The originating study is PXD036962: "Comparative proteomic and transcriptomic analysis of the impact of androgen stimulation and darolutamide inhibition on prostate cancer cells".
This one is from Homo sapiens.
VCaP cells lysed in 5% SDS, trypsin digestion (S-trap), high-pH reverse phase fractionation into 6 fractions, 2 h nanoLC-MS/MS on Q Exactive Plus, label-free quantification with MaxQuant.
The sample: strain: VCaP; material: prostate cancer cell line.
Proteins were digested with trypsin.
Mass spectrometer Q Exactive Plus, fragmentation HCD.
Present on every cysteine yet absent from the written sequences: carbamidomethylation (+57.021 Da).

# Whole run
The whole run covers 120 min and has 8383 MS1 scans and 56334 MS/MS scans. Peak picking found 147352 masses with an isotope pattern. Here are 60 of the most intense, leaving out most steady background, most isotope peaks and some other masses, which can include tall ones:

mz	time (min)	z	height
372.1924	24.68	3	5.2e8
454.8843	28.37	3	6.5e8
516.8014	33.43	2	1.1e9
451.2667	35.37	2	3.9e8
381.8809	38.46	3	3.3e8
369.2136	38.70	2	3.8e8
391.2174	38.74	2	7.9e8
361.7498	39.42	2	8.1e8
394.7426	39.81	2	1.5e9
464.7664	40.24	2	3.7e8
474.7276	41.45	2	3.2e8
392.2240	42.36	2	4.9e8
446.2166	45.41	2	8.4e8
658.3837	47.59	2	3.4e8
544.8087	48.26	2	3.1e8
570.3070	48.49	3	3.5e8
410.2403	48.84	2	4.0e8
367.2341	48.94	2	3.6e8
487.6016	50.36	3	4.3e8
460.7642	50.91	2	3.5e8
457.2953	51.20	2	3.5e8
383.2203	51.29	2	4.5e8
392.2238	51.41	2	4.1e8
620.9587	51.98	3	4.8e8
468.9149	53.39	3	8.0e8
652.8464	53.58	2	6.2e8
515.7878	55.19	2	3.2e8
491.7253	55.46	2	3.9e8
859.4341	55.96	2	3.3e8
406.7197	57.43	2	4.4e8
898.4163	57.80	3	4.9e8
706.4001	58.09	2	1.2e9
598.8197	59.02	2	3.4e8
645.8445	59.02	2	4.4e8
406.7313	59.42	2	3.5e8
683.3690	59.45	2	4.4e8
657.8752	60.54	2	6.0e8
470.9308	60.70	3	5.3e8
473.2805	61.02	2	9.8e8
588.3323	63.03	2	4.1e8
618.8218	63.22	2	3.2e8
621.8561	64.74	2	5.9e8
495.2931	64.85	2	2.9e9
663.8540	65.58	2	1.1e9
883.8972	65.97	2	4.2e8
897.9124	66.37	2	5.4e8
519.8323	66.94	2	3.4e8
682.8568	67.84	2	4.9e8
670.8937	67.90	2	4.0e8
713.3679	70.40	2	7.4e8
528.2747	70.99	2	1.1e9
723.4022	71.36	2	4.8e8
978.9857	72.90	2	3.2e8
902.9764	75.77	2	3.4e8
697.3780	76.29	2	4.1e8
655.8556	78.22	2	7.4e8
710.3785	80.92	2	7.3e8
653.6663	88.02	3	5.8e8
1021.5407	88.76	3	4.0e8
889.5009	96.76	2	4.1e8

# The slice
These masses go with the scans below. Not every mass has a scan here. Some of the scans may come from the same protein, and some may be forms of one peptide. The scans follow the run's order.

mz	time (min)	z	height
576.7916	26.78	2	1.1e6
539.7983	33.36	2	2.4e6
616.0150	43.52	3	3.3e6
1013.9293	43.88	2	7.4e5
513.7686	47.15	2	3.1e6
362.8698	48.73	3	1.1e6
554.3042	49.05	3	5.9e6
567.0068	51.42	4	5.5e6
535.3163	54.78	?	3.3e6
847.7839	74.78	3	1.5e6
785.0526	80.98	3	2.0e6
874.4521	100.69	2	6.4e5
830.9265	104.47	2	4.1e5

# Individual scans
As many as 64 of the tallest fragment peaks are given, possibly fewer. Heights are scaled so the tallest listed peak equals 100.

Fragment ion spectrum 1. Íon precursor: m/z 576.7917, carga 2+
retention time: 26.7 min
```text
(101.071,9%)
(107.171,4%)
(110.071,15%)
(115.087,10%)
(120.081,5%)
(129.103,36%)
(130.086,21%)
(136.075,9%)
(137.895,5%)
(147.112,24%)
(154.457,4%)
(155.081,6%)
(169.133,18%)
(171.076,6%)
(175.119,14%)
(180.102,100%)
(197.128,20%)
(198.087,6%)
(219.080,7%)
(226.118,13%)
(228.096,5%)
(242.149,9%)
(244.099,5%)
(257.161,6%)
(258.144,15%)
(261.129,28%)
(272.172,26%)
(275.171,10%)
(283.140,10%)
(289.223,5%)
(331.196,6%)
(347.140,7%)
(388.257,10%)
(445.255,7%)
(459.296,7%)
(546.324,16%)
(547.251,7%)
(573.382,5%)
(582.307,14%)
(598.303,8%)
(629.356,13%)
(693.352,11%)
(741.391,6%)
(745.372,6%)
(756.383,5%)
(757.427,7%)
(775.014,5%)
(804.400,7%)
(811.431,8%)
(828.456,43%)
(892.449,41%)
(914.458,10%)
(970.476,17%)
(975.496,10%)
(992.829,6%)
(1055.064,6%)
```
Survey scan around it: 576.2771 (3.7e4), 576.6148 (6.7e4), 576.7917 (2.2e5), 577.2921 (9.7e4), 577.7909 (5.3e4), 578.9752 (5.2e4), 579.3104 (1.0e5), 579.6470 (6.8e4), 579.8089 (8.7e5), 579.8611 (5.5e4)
Peak identities: {"147.112": "y1 +K", "275.171": "y2 +Q", "388.257": "y3 +L", "459.296": "y4 +A", "546.324": "y5 +S", "693.352": "y6 +M(+15.99)", "892.449": "y8 +AQ", "261.129": "b2 +IM(+15.99)", "129.103": "y1-H2O", "130.086": "y1-NH3", "257.161": "y2-H2O", "258.144": "y2-NH3", "804.400": "y7-NH3", "828.456": "y8-CH4SO", "975.496": "y9-CH4SO", "197.128": "b2-CH4SO", "347.140": "internal M(+15.99)AQ", "101.071": "Imm-Q"}
Peptide call: IM(+15.99)AQM(+15.99)SALQK
Estimated probability: 0.99
Other possibilities: -

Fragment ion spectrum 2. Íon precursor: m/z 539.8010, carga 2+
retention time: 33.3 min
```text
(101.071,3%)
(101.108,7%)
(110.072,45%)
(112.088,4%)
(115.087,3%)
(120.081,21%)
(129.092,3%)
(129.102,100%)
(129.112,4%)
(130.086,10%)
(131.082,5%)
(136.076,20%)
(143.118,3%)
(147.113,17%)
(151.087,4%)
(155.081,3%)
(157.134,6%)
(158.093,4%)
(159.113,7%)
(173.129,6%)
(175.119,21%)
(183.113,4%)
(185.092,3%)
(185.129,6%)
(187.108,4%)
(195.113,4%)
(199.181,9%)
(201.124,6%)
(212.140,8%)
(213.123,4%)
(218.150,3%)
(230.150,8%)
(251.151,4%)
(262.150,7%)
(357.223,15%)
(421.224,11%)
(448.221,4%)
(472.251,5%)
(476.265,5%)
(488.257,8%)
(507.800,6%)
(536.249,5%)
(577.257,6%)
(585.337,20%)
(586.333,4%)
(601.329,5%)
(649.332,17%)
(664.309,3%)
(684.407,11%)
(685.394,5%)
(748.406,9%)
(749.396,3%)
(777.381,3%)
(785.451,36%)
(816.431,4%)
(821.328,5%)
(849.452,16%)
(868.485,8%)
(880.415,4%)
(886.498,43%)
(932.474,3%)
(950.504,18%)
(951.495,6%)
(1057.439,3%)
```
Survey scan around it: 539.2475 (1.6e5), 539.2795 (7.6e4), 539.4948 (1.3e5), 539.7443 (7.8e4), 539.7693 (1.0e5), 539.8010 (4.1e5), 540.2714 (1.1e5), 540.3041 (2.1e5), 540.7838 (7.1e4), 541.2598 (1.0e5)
Peak identities: {"175.119": "y1 +R", "421.224": "y3 +VM(+15.99)", "536.249": "y4 +D", "649.332": "y5 +L", "748.406": "y6 +V", "849.452": "y7 +T", "950.504": "y8 +T", "230.150": "b2 +KT", "158.093": "y1-NH3", "357.223": "y3-CH4SO", "472.251": "y4-CH4SO", "585.337": "y5-CH4SO", "684.407": "y6-CH4SO", "785.451": "y7-CH4SO", "886.498": "y8-CH4SO", "212.140": "b2-H2O", "213.123": "b2-NH3", "101.108": "a1", "507.800": "precursor-CH4SO^2+", "112.088": "Imm-R-NH3", "129.112": "Imm-R"}
Peptide call: KTTVLDVM(+15.99)R
Estimated probability: 0.99
Other possibilities: -

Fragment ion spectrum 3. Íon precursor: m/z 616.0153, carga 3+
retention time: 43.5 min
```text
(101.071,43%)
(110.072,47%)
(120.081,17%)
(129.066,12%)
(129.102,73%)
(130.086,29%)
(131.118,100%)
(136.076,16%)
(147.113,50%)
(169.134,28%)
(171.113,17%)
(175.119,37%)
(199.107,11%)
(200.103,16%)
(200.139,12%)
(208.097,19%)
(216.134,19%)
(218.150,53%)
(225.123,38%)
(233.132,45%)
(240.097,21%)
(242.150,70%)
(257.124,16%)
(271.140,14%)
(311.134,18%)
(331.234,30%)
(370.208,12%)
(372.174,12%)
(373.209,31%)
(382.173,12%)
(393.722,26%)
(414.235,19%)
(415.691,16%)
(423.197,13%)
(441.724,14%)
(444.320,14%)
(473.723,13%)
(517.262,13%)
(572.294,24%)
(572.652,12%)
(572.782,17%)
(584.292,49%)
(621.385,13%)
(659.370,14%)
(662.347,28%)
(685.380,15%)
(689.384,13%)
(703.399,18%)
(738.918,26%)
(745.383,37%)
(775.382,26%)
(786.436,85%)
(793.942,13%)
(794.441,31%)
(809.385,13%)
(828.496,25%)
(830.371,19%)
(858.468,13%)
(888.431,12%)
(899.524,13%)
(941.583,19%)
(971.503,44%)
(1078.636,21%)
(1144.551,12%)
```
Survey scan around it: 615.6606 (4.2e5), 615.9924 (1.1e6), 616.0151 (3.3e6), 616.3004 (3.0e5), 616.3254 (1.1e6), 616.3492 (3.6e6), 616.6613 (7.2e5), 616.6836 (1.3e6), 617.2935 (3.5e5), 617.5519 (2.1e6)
Peak identities: {"147.113": "y1 +K", "218.150": "y2 +A", "331.234": "y3 +L", "444.320": "y4 +L", "828.496": "y7 +QQQ", "941.583": "y8 +I", "1078.636": "y9 +H", "703.399": "y12^2+ +AQQ", "738.918": "y13^2+ +A", "242.150": "b2 +LQ", "370.208": "b3 +Q", "129.102": "y1-H2O", "130.086": "y1-NH3", "200.139": "y2-H2O", "659.370": "y11-NH3^2+", "794.441": "y14-NH3^2+", "858.468": "y15-NH3^2+", "225.123": "b2-NH3", "888.431": "b8-NH3", "271.140": "internal QAA", "101.071": "Imm-Q", "110.072": "Imm-H"}
Peptide call: LQQAAQQHIQQQLLAK
Estimated probability: 0.99
Other possibilities: -

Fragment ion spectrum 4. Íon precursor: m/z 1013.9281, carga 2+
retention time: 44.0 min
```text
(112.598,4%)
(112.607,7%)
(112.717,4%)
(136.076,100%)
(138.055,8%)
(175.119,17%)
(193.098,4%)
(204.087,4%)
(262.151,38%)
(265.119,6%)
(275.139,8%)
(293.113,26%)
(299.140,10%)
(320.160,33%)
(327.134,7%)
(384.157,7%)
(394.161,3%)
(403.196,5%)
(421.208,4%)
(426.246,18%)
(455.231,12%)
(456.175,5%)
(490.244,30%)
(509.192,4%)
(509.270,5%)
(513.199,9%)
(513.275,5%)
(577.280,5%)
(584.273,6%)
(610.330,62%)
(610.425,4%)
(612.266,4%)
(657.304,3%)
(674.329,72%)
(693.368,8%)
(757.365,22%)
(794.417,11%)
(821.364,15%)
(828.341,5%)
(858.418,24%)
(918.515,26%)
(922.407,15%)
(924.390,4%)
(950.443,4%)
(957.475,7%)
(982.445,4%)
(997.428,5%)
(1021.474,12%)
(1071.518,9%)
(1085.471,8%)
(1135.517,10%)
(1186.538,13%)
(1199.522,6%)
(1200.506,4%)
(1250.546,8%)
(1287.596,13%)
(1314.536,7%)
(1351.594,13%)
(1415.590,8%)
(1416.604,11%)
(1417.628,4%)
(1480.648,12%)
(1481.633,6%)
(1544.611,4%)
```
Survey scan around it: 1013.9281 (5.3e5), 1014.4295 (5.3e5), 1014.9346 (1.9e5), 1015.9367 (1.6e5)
Peak identities: {"175.119": "y1 +R", "490.244": "y4 +PAM(+15.99)", "577.280": "y5 +S", "674.329": "y6 +P", "821.364": "y7 +M(+15.99)", "922.407": "y8 +T", "1085.471": "y9 +Y", "1199.522": "y10 +N", "1314.536": "y11 +D", "1415.590": "y12 +T", "320.160": "b3 +VGY", "612.266": "b5 +YE", "828.341": "b7 +TD", "426.246": "y4-CH4SO", "513.275": "y5-CH4SO", "610.330": "y6-CH4SO", "657.304": "y6-NH3", "757.365": "y7-CH4SO", "858.418": "y8-CH4SO", "1021.474": "y9-CH4SO", "1135.517": "y10-CH4SO", "1250.546": "y11-CH4SO", "1351.594": "y12-CH4SO", "584.273": "a5", "265.119": "internal YT", "293.113": "internal YE", "299.140": "internal YY-CO", "327.134": "internal YY", "384.157": "internal GYY", "394.161": "internal YET", "456.175": "internal YYE", "513.199": "internal GYYE", "136.076": "Imm-Y", "1416.604": "y12 13C"}
Peptide call: VGYYETDNYTM(+15.99)PSPAM(+15.99)R
Estimated probability: 0.99
Other possibilities: -

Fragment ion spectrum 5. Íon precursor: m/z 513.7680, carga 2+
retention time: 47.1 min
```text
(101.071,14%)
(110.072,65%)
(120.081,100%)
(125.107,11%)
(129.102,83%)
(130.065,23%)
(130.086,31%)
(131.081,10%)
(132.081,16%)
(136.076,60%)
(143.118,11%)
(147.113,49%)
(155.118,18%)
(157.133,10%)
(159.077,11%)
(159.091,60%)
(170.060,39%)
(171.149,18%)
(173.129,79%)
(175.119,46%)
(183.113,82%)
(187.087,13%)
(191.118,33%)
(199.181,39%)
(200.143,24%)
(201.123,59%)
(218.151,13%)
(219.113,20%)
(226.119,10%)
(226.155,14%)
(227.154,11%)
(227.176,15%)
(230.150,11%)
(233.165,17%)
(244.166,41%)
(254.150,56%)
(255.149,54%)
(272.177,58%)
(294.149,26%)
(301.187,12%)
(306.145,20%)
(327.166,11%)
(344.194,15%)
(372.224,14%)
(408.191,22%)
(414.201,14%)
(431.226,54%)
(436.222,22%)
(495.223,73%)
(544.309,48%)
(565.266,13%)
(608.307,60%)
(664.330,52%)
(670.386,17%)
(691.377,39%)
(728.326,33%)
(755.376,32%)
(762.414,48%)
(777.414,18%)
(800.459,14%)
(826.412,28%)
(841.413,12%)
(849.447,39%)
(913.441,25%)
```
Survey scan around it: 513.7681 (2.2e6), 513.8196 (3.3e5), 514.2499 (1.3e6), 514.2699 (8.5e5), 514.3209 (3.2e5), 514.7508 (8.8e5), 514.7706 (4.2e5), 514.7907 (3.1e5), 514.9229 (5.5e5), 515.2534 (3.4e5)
Peak identities: {"147.113": "y1 +K", "294.149": "y2 +M(+15.99)", "408.191": "y3 +N", "495.223": "y4 +S", "608.307": "y5 +L", "755.376": "y6 +F", "826.412": "y7 +A", "913.441": "y8 +S", "201.123": "b2 +LS", "129.102": "y1-H2O", "130.086": "y1-NH3", "230.150": "y2-CH4SO", "344.194": "y3-CH4SO", "431.226": "y4-CH4SO", "544.309": "y5-CH4SO", "691.377": "y6-CH4SO", "762.414": "y7-CH4SO", "849.447": "y8-CH4SO", "183.113": "b2-H2O", "254.150": "b3-H2O", "173.129": "a2", "244.166": "a3", "306.145": "internal SAF", "120.081": "Imm-F"}
Peptide call: LSAFLSNM(+15.99)K
Estimated probability: 0.99
Other possibilities: -
Likely interfering peptide: WLYEAM(+15.99)AK, 2+, precursor 514.25. Ions: y2 218.151, y4 436.222, y5 565.266, y6 728.326, y7 841.413

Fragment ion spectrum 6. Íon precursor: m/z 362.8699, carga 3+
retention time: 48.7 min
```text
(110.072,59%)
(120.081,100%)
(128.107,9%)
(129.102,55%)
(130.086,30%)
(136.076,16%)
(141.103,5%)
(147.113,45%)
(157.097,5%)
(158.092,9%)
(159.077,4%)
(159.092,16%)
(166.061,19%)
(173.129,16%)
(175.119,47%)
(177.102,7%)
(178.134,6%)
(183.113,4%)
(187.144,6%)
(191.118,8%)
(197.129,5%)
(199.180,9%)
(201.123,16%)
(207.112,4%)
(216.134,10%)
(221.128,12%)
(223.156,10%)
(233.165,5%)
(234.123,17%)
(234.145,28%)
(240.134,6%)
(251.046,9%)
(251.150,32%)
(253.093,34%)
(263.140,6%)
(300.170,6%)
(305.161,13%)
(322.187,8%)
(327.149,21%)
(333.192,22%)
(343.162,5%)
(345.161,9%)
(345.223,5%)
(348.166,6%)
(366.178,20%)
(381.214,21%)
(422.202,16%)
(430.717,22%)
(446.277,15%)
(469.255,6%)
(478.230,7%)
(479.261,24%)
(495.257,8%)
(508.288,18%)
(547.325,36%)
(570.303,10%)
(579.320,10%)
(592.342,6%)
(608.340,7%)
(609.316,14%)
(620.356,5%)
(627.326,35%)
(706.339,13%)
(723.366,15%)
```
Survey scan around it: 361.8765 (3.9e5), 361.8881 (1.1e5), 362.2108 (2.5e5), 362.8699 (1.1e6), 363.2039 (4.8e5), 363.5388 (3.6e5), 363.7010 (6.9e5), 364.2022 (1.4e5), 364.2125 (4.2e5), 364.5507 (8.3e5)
Peak identities: {"147.113": "y1 +K", "234.145": "y2 +S", "381.214": "y3 +F", "495.257": "y4 +N", "608.340": "y5 +L", "723.366": "y6 +D", "430.717": "y7^2+ +H", "479.261": "b4", "240.134": "b4^2+", "592.342": "b5 +L", "129.102": "y1-H2O", "130.086": "y1-NH3", "216.134": "y2-H2O", "478.230": "y4-NH3", "706.339": "y6-NH3", "422.202": "y7-NH3^2+", "199.180": "a2", "343.162": "internal DLN", "366.178": "internal LHD", "110.072": "Imm-H", "120.081": "Imm-F"}
Peptide call: LLHDLNFSK
Estimated probability: 0.99
Other possibilities: -

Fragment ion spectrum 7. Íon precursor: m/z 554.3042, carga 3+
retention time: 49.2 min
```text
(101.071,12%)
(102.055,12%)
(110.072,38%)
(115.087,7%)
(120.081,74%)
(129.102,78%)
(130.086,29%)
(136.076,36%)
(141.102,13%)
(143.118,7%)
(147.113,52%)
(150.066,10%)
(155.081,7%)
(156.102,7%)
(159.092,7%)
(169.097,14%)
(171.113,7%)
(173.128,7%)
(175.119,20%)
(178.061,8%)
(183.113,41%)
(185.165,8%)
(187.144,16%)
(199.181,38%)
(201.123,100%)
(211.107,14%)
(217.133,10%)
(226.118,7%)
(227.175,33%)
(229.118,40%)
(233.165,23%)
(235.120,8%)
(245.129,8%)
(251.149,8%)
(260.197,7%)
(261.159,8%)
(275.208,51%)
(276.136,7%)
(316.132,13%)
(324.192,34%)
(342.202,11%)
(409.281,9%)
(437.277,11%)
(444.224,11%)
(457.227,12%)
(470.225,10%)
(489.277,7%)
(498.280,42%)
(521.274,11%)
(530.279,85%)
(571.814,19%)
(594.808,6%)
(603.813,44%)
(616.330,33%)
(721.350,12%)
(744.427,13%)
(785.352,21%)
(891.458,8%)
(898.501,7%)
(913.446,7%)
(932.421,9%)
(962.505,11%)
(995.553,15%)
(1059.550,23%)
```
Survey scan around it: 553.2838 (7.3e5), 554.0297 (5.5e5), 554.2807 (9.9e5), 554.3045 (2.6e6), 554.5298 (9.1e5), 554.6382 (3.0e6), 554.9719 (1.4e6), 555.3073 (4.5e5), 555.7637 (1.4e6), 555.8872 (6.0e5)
Peak identities: {"147.113": "y1 +K", "275.208": "y2 +K", "616.330": "y5 +PED", "744.427": "y6 +K", "891.458": "y7 +M(+15.99)", "962.505": "y8 +A", "1059.550": "y9 +P", "530.279": "y9^2+", "603.813": "y10^2+ +F", "229.118": "b2 +EV", "342.202": "b3 +L", "571.814": "b10^2+", "129.102": "y1-H2O", "130.086": "y1-NH3", "898.501": "y8-CH4SO", "995.553": "y9-CH4SO", "498.280": "y9-CH4SO^2+", "521.274": "y9-H2O^2+", "594.808": "y10-H2O^2+", "211.107": "b2-H2O", "324.192": "b3-H2O", "437.277": "b4-H2O", "102.055": "a1", "201.123": "a2", "141.102": "internal PA-CO", "169.097": "internal PA", "199.181": "internal LL-CO", "217.133": "internal FP-CO", "227.175": "internal LL", "233.165": "internal LF-CO", "245.129": "internal FP", "261.159": "internal LF", "276.136": "internal M(+15.99)K", "316.132": "internal PAM(+15.99)", "470.225": "internal KPED", "120.081": "Imm-F"}
Peptide call: EVLLFPAM(+15.99)KPEDKK
Estimated probability: 0.99
Other possibilities: -

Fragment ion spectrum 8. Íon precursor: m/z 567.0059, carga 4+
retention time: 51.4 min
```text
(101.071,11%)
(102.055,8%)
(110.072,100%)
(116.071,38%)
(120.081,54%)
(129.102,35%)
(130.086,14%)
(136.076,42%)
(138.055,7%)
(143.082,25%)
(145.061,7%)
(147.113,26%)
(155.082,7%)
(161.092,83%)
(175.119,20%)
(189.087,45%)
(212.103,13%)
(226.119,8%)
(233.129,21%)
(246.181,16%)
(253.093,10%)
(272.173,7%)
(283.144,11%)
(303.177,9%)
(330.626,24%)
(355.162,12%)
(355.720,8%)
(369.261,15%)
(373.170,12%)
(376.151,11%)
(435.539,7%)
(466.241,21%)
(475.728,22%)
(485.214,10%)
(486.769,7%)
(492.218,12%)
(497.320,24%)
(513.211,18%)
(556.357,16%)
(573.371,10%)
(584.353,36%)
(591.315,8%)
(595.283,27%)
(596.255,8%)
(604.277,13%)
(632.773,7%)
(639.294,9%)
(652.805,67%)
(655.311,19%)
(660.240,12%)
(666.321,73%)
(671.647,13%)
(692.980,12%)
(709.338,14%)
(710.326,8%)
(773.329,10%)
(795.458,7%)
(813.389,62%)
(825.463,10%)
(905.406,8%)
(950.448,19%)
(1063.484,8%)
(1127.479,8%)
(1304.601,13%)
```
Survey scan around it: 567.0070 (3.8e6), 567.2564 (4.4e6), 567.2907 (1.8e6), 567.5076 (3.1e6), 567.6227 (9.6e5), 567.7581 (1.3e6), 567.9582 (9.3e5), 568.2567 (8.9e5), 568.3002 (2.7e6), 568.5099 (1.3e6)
Peak identities: {"175.119": "y1 +R", "303.177": "y3 +AG", "466.241": "y4 +Y", "595.283": "y5 +E", "666.321": "y6 +A", "813.389": "y7 +F", "950.448": "y8 +H", "475.728": "y8^2+", "604.277": "y11^2+ +GAE", "1304.601": "y12 +P", "652.805": "y12^2+", "435.539": "y12^3+", "692.980": "y18^3+", "189.087": "b2 +TS", "161.092": "a2", "155.082": "internal PG", "226.119": "internal PGA", "253.093": "internal DH", "355.162": "internal PGAE", "376.151": "internal PYD", "485.214": "internal AEHF", "492.218": "internal PGAEH", "513.211": "internal PYDH", "773.329": "internal PYDHM(+15.99)L", "102.055": "Imm-E", "110.072": "Imm-H", "120.081": "Imm-F", "136.076": "Imm-Y"}
Peptide call: TSPYDHM(+15.99)LPGAEHFAEYAGR
Estimated probability: 0.99
Other possibilities: -

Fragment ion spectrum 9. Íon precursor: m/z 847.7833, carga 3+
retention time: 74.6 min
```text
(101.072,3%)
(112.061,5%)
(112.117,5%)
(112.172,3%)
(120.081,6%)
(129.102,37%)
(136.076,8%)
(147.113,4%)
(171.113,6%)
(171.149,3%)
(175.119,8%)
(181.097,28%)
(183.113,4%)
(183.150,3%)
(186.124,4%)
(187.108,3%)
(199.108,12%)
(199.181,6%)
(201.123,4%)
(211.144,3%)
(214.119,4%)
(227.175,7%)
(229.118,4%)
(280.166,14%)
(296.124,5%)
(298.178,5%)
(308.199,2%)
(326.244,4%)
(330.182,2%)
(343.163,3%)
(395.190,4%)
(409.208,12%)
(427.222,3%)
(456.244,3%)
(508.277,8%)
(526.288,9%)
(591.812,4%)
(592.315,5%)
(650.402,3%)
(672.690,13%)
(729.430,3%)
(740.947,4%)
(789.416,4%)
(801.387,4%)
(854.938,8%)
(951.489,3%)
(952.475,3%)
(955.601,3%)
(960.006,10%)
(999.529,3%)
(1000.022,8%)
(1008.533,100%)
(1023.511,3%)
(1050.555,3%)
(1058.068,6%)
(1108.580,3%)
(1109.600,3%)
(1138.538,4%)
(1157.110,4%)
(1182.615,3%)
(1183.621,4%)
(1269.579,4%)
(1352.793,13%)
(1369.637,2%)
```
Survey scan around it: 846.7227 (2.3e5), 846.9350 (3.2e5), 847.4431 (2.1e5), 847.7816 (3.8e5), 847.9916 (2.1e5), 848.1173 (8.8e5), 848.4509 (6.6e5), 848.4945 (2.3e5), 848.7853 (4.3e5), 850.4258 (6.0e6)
Peak identities: {"175.119": "y1 +R", "951.489": "y8", "1050.555": "y9 +V", "854.938": "y14^2+", "960.006": "y16^2+ +PL", "1008.533": "y17^2+ +P", "1058.068": "y18^2+ +V", "1108.580": "y19^2+ +T", "1157.110": "y20^2+ +P", "229.118": "b2 +LD", "427.222": "b4 +PT", "526.288": "b5 +V", "999.529": "y17-H2O^2+", "1000.022": "y17-NH3^2+", "409.208": "b4-H2O", "508.277": "b5-H2O", "201.123": "a2", "298.178": "a3", "171.113": "internal PT-CO", "181.097": "internal PT-H2O", "183.150": "internal PL-CO", "199.108": "internal PT", "211.144": "internal PL", "308.199": "internal PPL", "101.072": "Imm-Q", "120.081": "Imm-F", "136.076": "Imm-Y"}
Peptide call: LDPTVPPLPFREEVYTSSQPLR
Estimated probability: 0.90
Other possibilities: -

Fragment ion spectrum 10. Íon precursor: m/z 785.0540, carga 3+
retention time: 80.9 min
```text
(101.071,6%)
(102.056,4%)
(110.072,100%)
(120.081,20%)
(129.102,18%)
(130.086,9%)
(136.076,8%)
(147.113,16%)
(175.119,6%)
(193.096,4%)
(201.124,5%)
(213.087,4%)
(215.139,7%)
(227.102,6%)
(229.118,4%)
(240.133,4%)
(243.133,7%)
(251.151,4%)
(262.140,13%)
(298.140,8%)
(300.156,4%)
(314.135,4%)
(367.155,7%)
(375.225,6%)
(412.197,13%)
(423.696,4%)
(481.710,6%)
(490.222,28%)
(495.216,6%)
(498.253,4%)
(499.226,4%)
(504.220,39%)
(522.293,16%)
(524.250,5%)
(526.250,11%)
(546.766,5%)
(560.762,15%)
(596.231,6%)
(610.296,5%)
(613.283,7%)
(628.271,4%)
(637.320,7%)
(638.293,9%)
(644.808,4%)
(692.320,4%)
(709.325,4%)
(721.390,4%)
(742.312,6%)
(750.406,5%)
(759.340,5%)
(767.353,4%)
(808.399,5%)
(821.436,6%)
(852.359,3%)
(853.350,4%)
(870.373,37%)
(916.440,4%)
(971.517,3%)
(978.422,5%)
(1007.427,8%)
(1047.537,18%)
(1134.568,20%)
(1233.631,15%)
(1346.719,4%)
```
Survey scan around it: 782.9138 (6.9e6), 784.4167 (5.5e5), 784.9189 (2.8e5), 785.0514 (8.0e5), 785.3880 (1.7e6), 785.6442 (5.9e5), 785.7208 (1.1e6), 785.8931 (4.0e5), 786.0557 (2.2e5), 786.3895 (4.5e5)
Peak identities: {"147.113": "y1 +K", "262.140": "y2 +D", "375.225": "y3 +L", "522.293": "y4 +F", "637.320": "y5 +D", "750.406": "y6 +L", "821.436": "y7 +A", "1047.537": "y9 +PE", "1134.568": "y10 +S", "1233.631": "y11 +V", "1346.719": "y12 +L", "412.197": "b3 +(+27.99)-FVH", "499.226": "b4 +S", "628.271": "b5 +E", "742.312": "b6 +N", "870.373": "b7 +Q", "1007.427": "b8 +H", "504.220": "b8^2+", "560.762": "b9^2+ +L", "610.296": "b10^2+ +V", "916.440": "b16^2+", "129.102": "y1-H2O", "130.086": "y1-NH3", "852.359": "b7-H2O", "853.350": "b7-NH3", "495.216": "b8-H2O^2+", "644.808": "b11-H2O^2+", "201.124": "internal LD-CO", "227.102": "internal PE", "229.118": "internal LD", "251.151": "internal HL", "298.140": "internal PEA", "300.156": "internal ALD", "314.135": "internal SPE", "526.250": "internal PEALD", "101.071": "Imm-Q", "102.056": "Imm-E", "110.072": "Imm-H", "120.081": "Imm-F"}
Peptide call: (+27.99)-FVHSENQHLVSPEALDFLDK
Estimated probability: 0.85
Other possibilities: anything else, 0.15

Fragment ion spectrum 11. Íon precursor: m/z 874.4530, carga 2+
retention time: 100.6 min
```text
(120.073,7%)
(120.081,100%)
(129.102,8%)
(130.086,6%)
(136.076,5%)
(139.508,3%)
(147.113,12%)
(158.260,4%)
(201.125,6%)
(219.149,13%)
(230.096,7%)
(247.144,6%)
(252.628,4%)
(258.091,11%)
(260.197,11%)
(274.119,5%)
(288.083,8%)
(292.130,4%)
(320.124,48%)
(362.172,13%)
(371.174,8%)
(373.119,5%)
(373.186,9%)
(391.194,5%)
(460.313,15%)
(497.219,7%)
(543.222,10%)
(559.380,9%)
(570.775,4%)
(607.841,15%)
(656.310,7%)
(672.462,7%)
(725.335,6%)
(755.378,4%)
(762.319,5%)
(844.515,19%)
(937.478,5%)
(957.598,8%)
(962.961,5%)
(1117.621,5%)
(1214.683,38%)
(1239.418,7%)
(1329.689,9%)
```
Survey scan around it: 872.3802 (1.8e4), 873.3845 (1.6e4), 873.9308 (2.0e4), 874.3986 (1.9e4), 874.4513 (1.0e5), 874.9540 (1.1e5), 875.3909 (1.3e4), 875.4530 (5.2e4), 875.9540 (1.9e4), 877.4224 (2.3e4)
Peak identities: {"147.113": "y1 +K", "260.197": "y2 +L", "460.313": "y4 +SI", "559.380": "y5 +V", "672.462": "y6 +L", "844.515": "y8 +GD", "957.598": "y9 +L", "1117.621": "y10 +C", "1214.683": "y11 +P", "607.841": "y11^2+", "320.124": "b3 +GDF", "129.102": "y1-H2O", "130.086": "y1-NH3", "292.130": "a3", "201.125": "internal SI", "219.149": "internal FV-CO", "230.096": "internal PC-CO", "247.144": "internal FV", "258.091": "internal PC", "362.172": "internal DFV", "371.174": "internal PCL", "373.119": "internal DPC", "543.222": "internal PCLGD", "656.310": "internal PCLGDL", "120.081": "Imm-F"}
Peptide call: GDFVDPCLGDLVSILK
Estimated probability: 0.99
Other possibilities: -

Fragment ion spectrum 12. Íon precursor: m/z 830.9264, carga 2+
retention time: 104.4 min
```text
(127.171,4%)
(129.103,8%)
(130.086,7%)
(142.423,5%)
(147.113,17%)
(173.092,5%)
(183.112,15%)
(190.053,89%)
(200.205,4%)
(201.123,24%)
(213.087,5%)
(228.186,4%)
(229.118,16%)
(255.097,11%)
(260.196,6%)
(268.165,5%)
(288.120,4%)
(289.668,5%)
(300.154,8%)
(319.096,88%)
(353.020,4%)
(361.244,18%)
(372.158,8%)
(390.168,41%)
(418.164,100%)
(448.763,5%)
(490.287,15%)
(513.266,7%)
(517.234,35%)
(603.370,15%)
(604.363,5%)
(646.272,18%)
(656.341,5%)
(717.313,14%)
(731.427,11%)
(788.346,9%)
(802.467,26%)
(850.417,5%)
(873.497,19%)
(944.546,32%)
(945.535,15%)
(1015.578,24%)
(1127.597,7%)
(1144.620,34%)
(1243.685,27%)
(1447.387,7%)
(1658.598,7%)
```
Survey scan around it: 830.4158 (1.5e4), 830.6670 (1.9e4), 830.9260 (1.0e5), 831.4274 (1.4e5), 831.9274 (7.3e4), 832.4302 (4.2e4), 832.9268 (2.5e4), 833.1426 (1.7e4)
Peak identities: {"147.113": "y1 +K", "260.196": "y2 +L", "361.244": "y3 +T", "490.287": "y4 +E", "603.370": "y5 +L", "731.427": "y6 +Q", "802.467": "y7 +A", "873.497": "y8 +A", "944.546": "y9 +A", "1015.578": "y10 +A", "1144.620": "y11 +E", "1243.685": "y12 +V", "190.053": "b1 +(+42.01)-M(+15.99)", "319.096": "b2 +E", "418.164": "b3 +V", "517.234": "b4 +V", "646.272": "b5 +E", "717.313": "b6 +A", "788.346": "b7 +A", "129.103": "y1-H2O", "130.086": "y1-NH3", "1127.597": "y11-NH3", "255.097": "b2-CH4SO", "390.168": "a3", "201.123": "internal EV-CO", "229.118": "internal EV", "300.154": "internal VEA"}
Peptide call: (+42.01)-M(+15.99)EVVEAAAAQLETLK
Estimated probability: 0.99
Other possibilities: -

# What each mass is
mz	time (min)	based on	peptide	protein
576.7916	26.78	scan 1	IM(+15.99)AQM(+15.99)SALQK	UBR1
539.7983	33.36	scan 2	KTTVLDVM(+15.99)R	TUBG1 (or a close relative)
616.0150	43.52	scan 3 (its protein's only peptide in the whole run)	LQQAAQQHIQQQLLAK	GPATCH8 (rests on one peptide)
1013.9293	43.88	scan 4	VGYYETDNYTM(+15.99)PSPAM(+15.99)R	FAAH
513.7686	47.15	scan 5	LSAFLSNM(+15.99)K	FAAH
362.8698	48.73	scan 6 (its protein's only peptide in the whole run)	LLHDLNFSK	CYB5R4 (rests on one peptide)
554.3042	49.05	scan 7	EVLLFPAM(+15.99)KPEDKK	KARS1
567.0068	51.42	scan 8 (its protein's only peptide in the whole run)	TSPYDHM(+15.99)LPGAEHFAEYAGR	MPST (rests on one peptide)
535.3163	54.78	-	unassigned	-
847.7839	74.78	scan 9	LDPTVPPLPFREEVYTSSQPLR	FAAH
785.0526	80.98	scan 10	(+27.99)-FVHSENQHLVSPEALDFLDK	CSNK2A1 (or a close relative)
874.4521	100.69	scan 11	GDFVDPCLGDLVSILK	FAAH
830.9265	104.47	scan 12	(+42.01)-M(+15.99)EVVEAAAAQLETLK	NAF1

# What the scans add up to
- Scans 4, 5, 9 and 11: 4 peptides of Fatty-acid amide hydrolase 1 (FAAH, O00519). These scans cover residues 305-343, 394-409 and 429-437 of its 579 residues.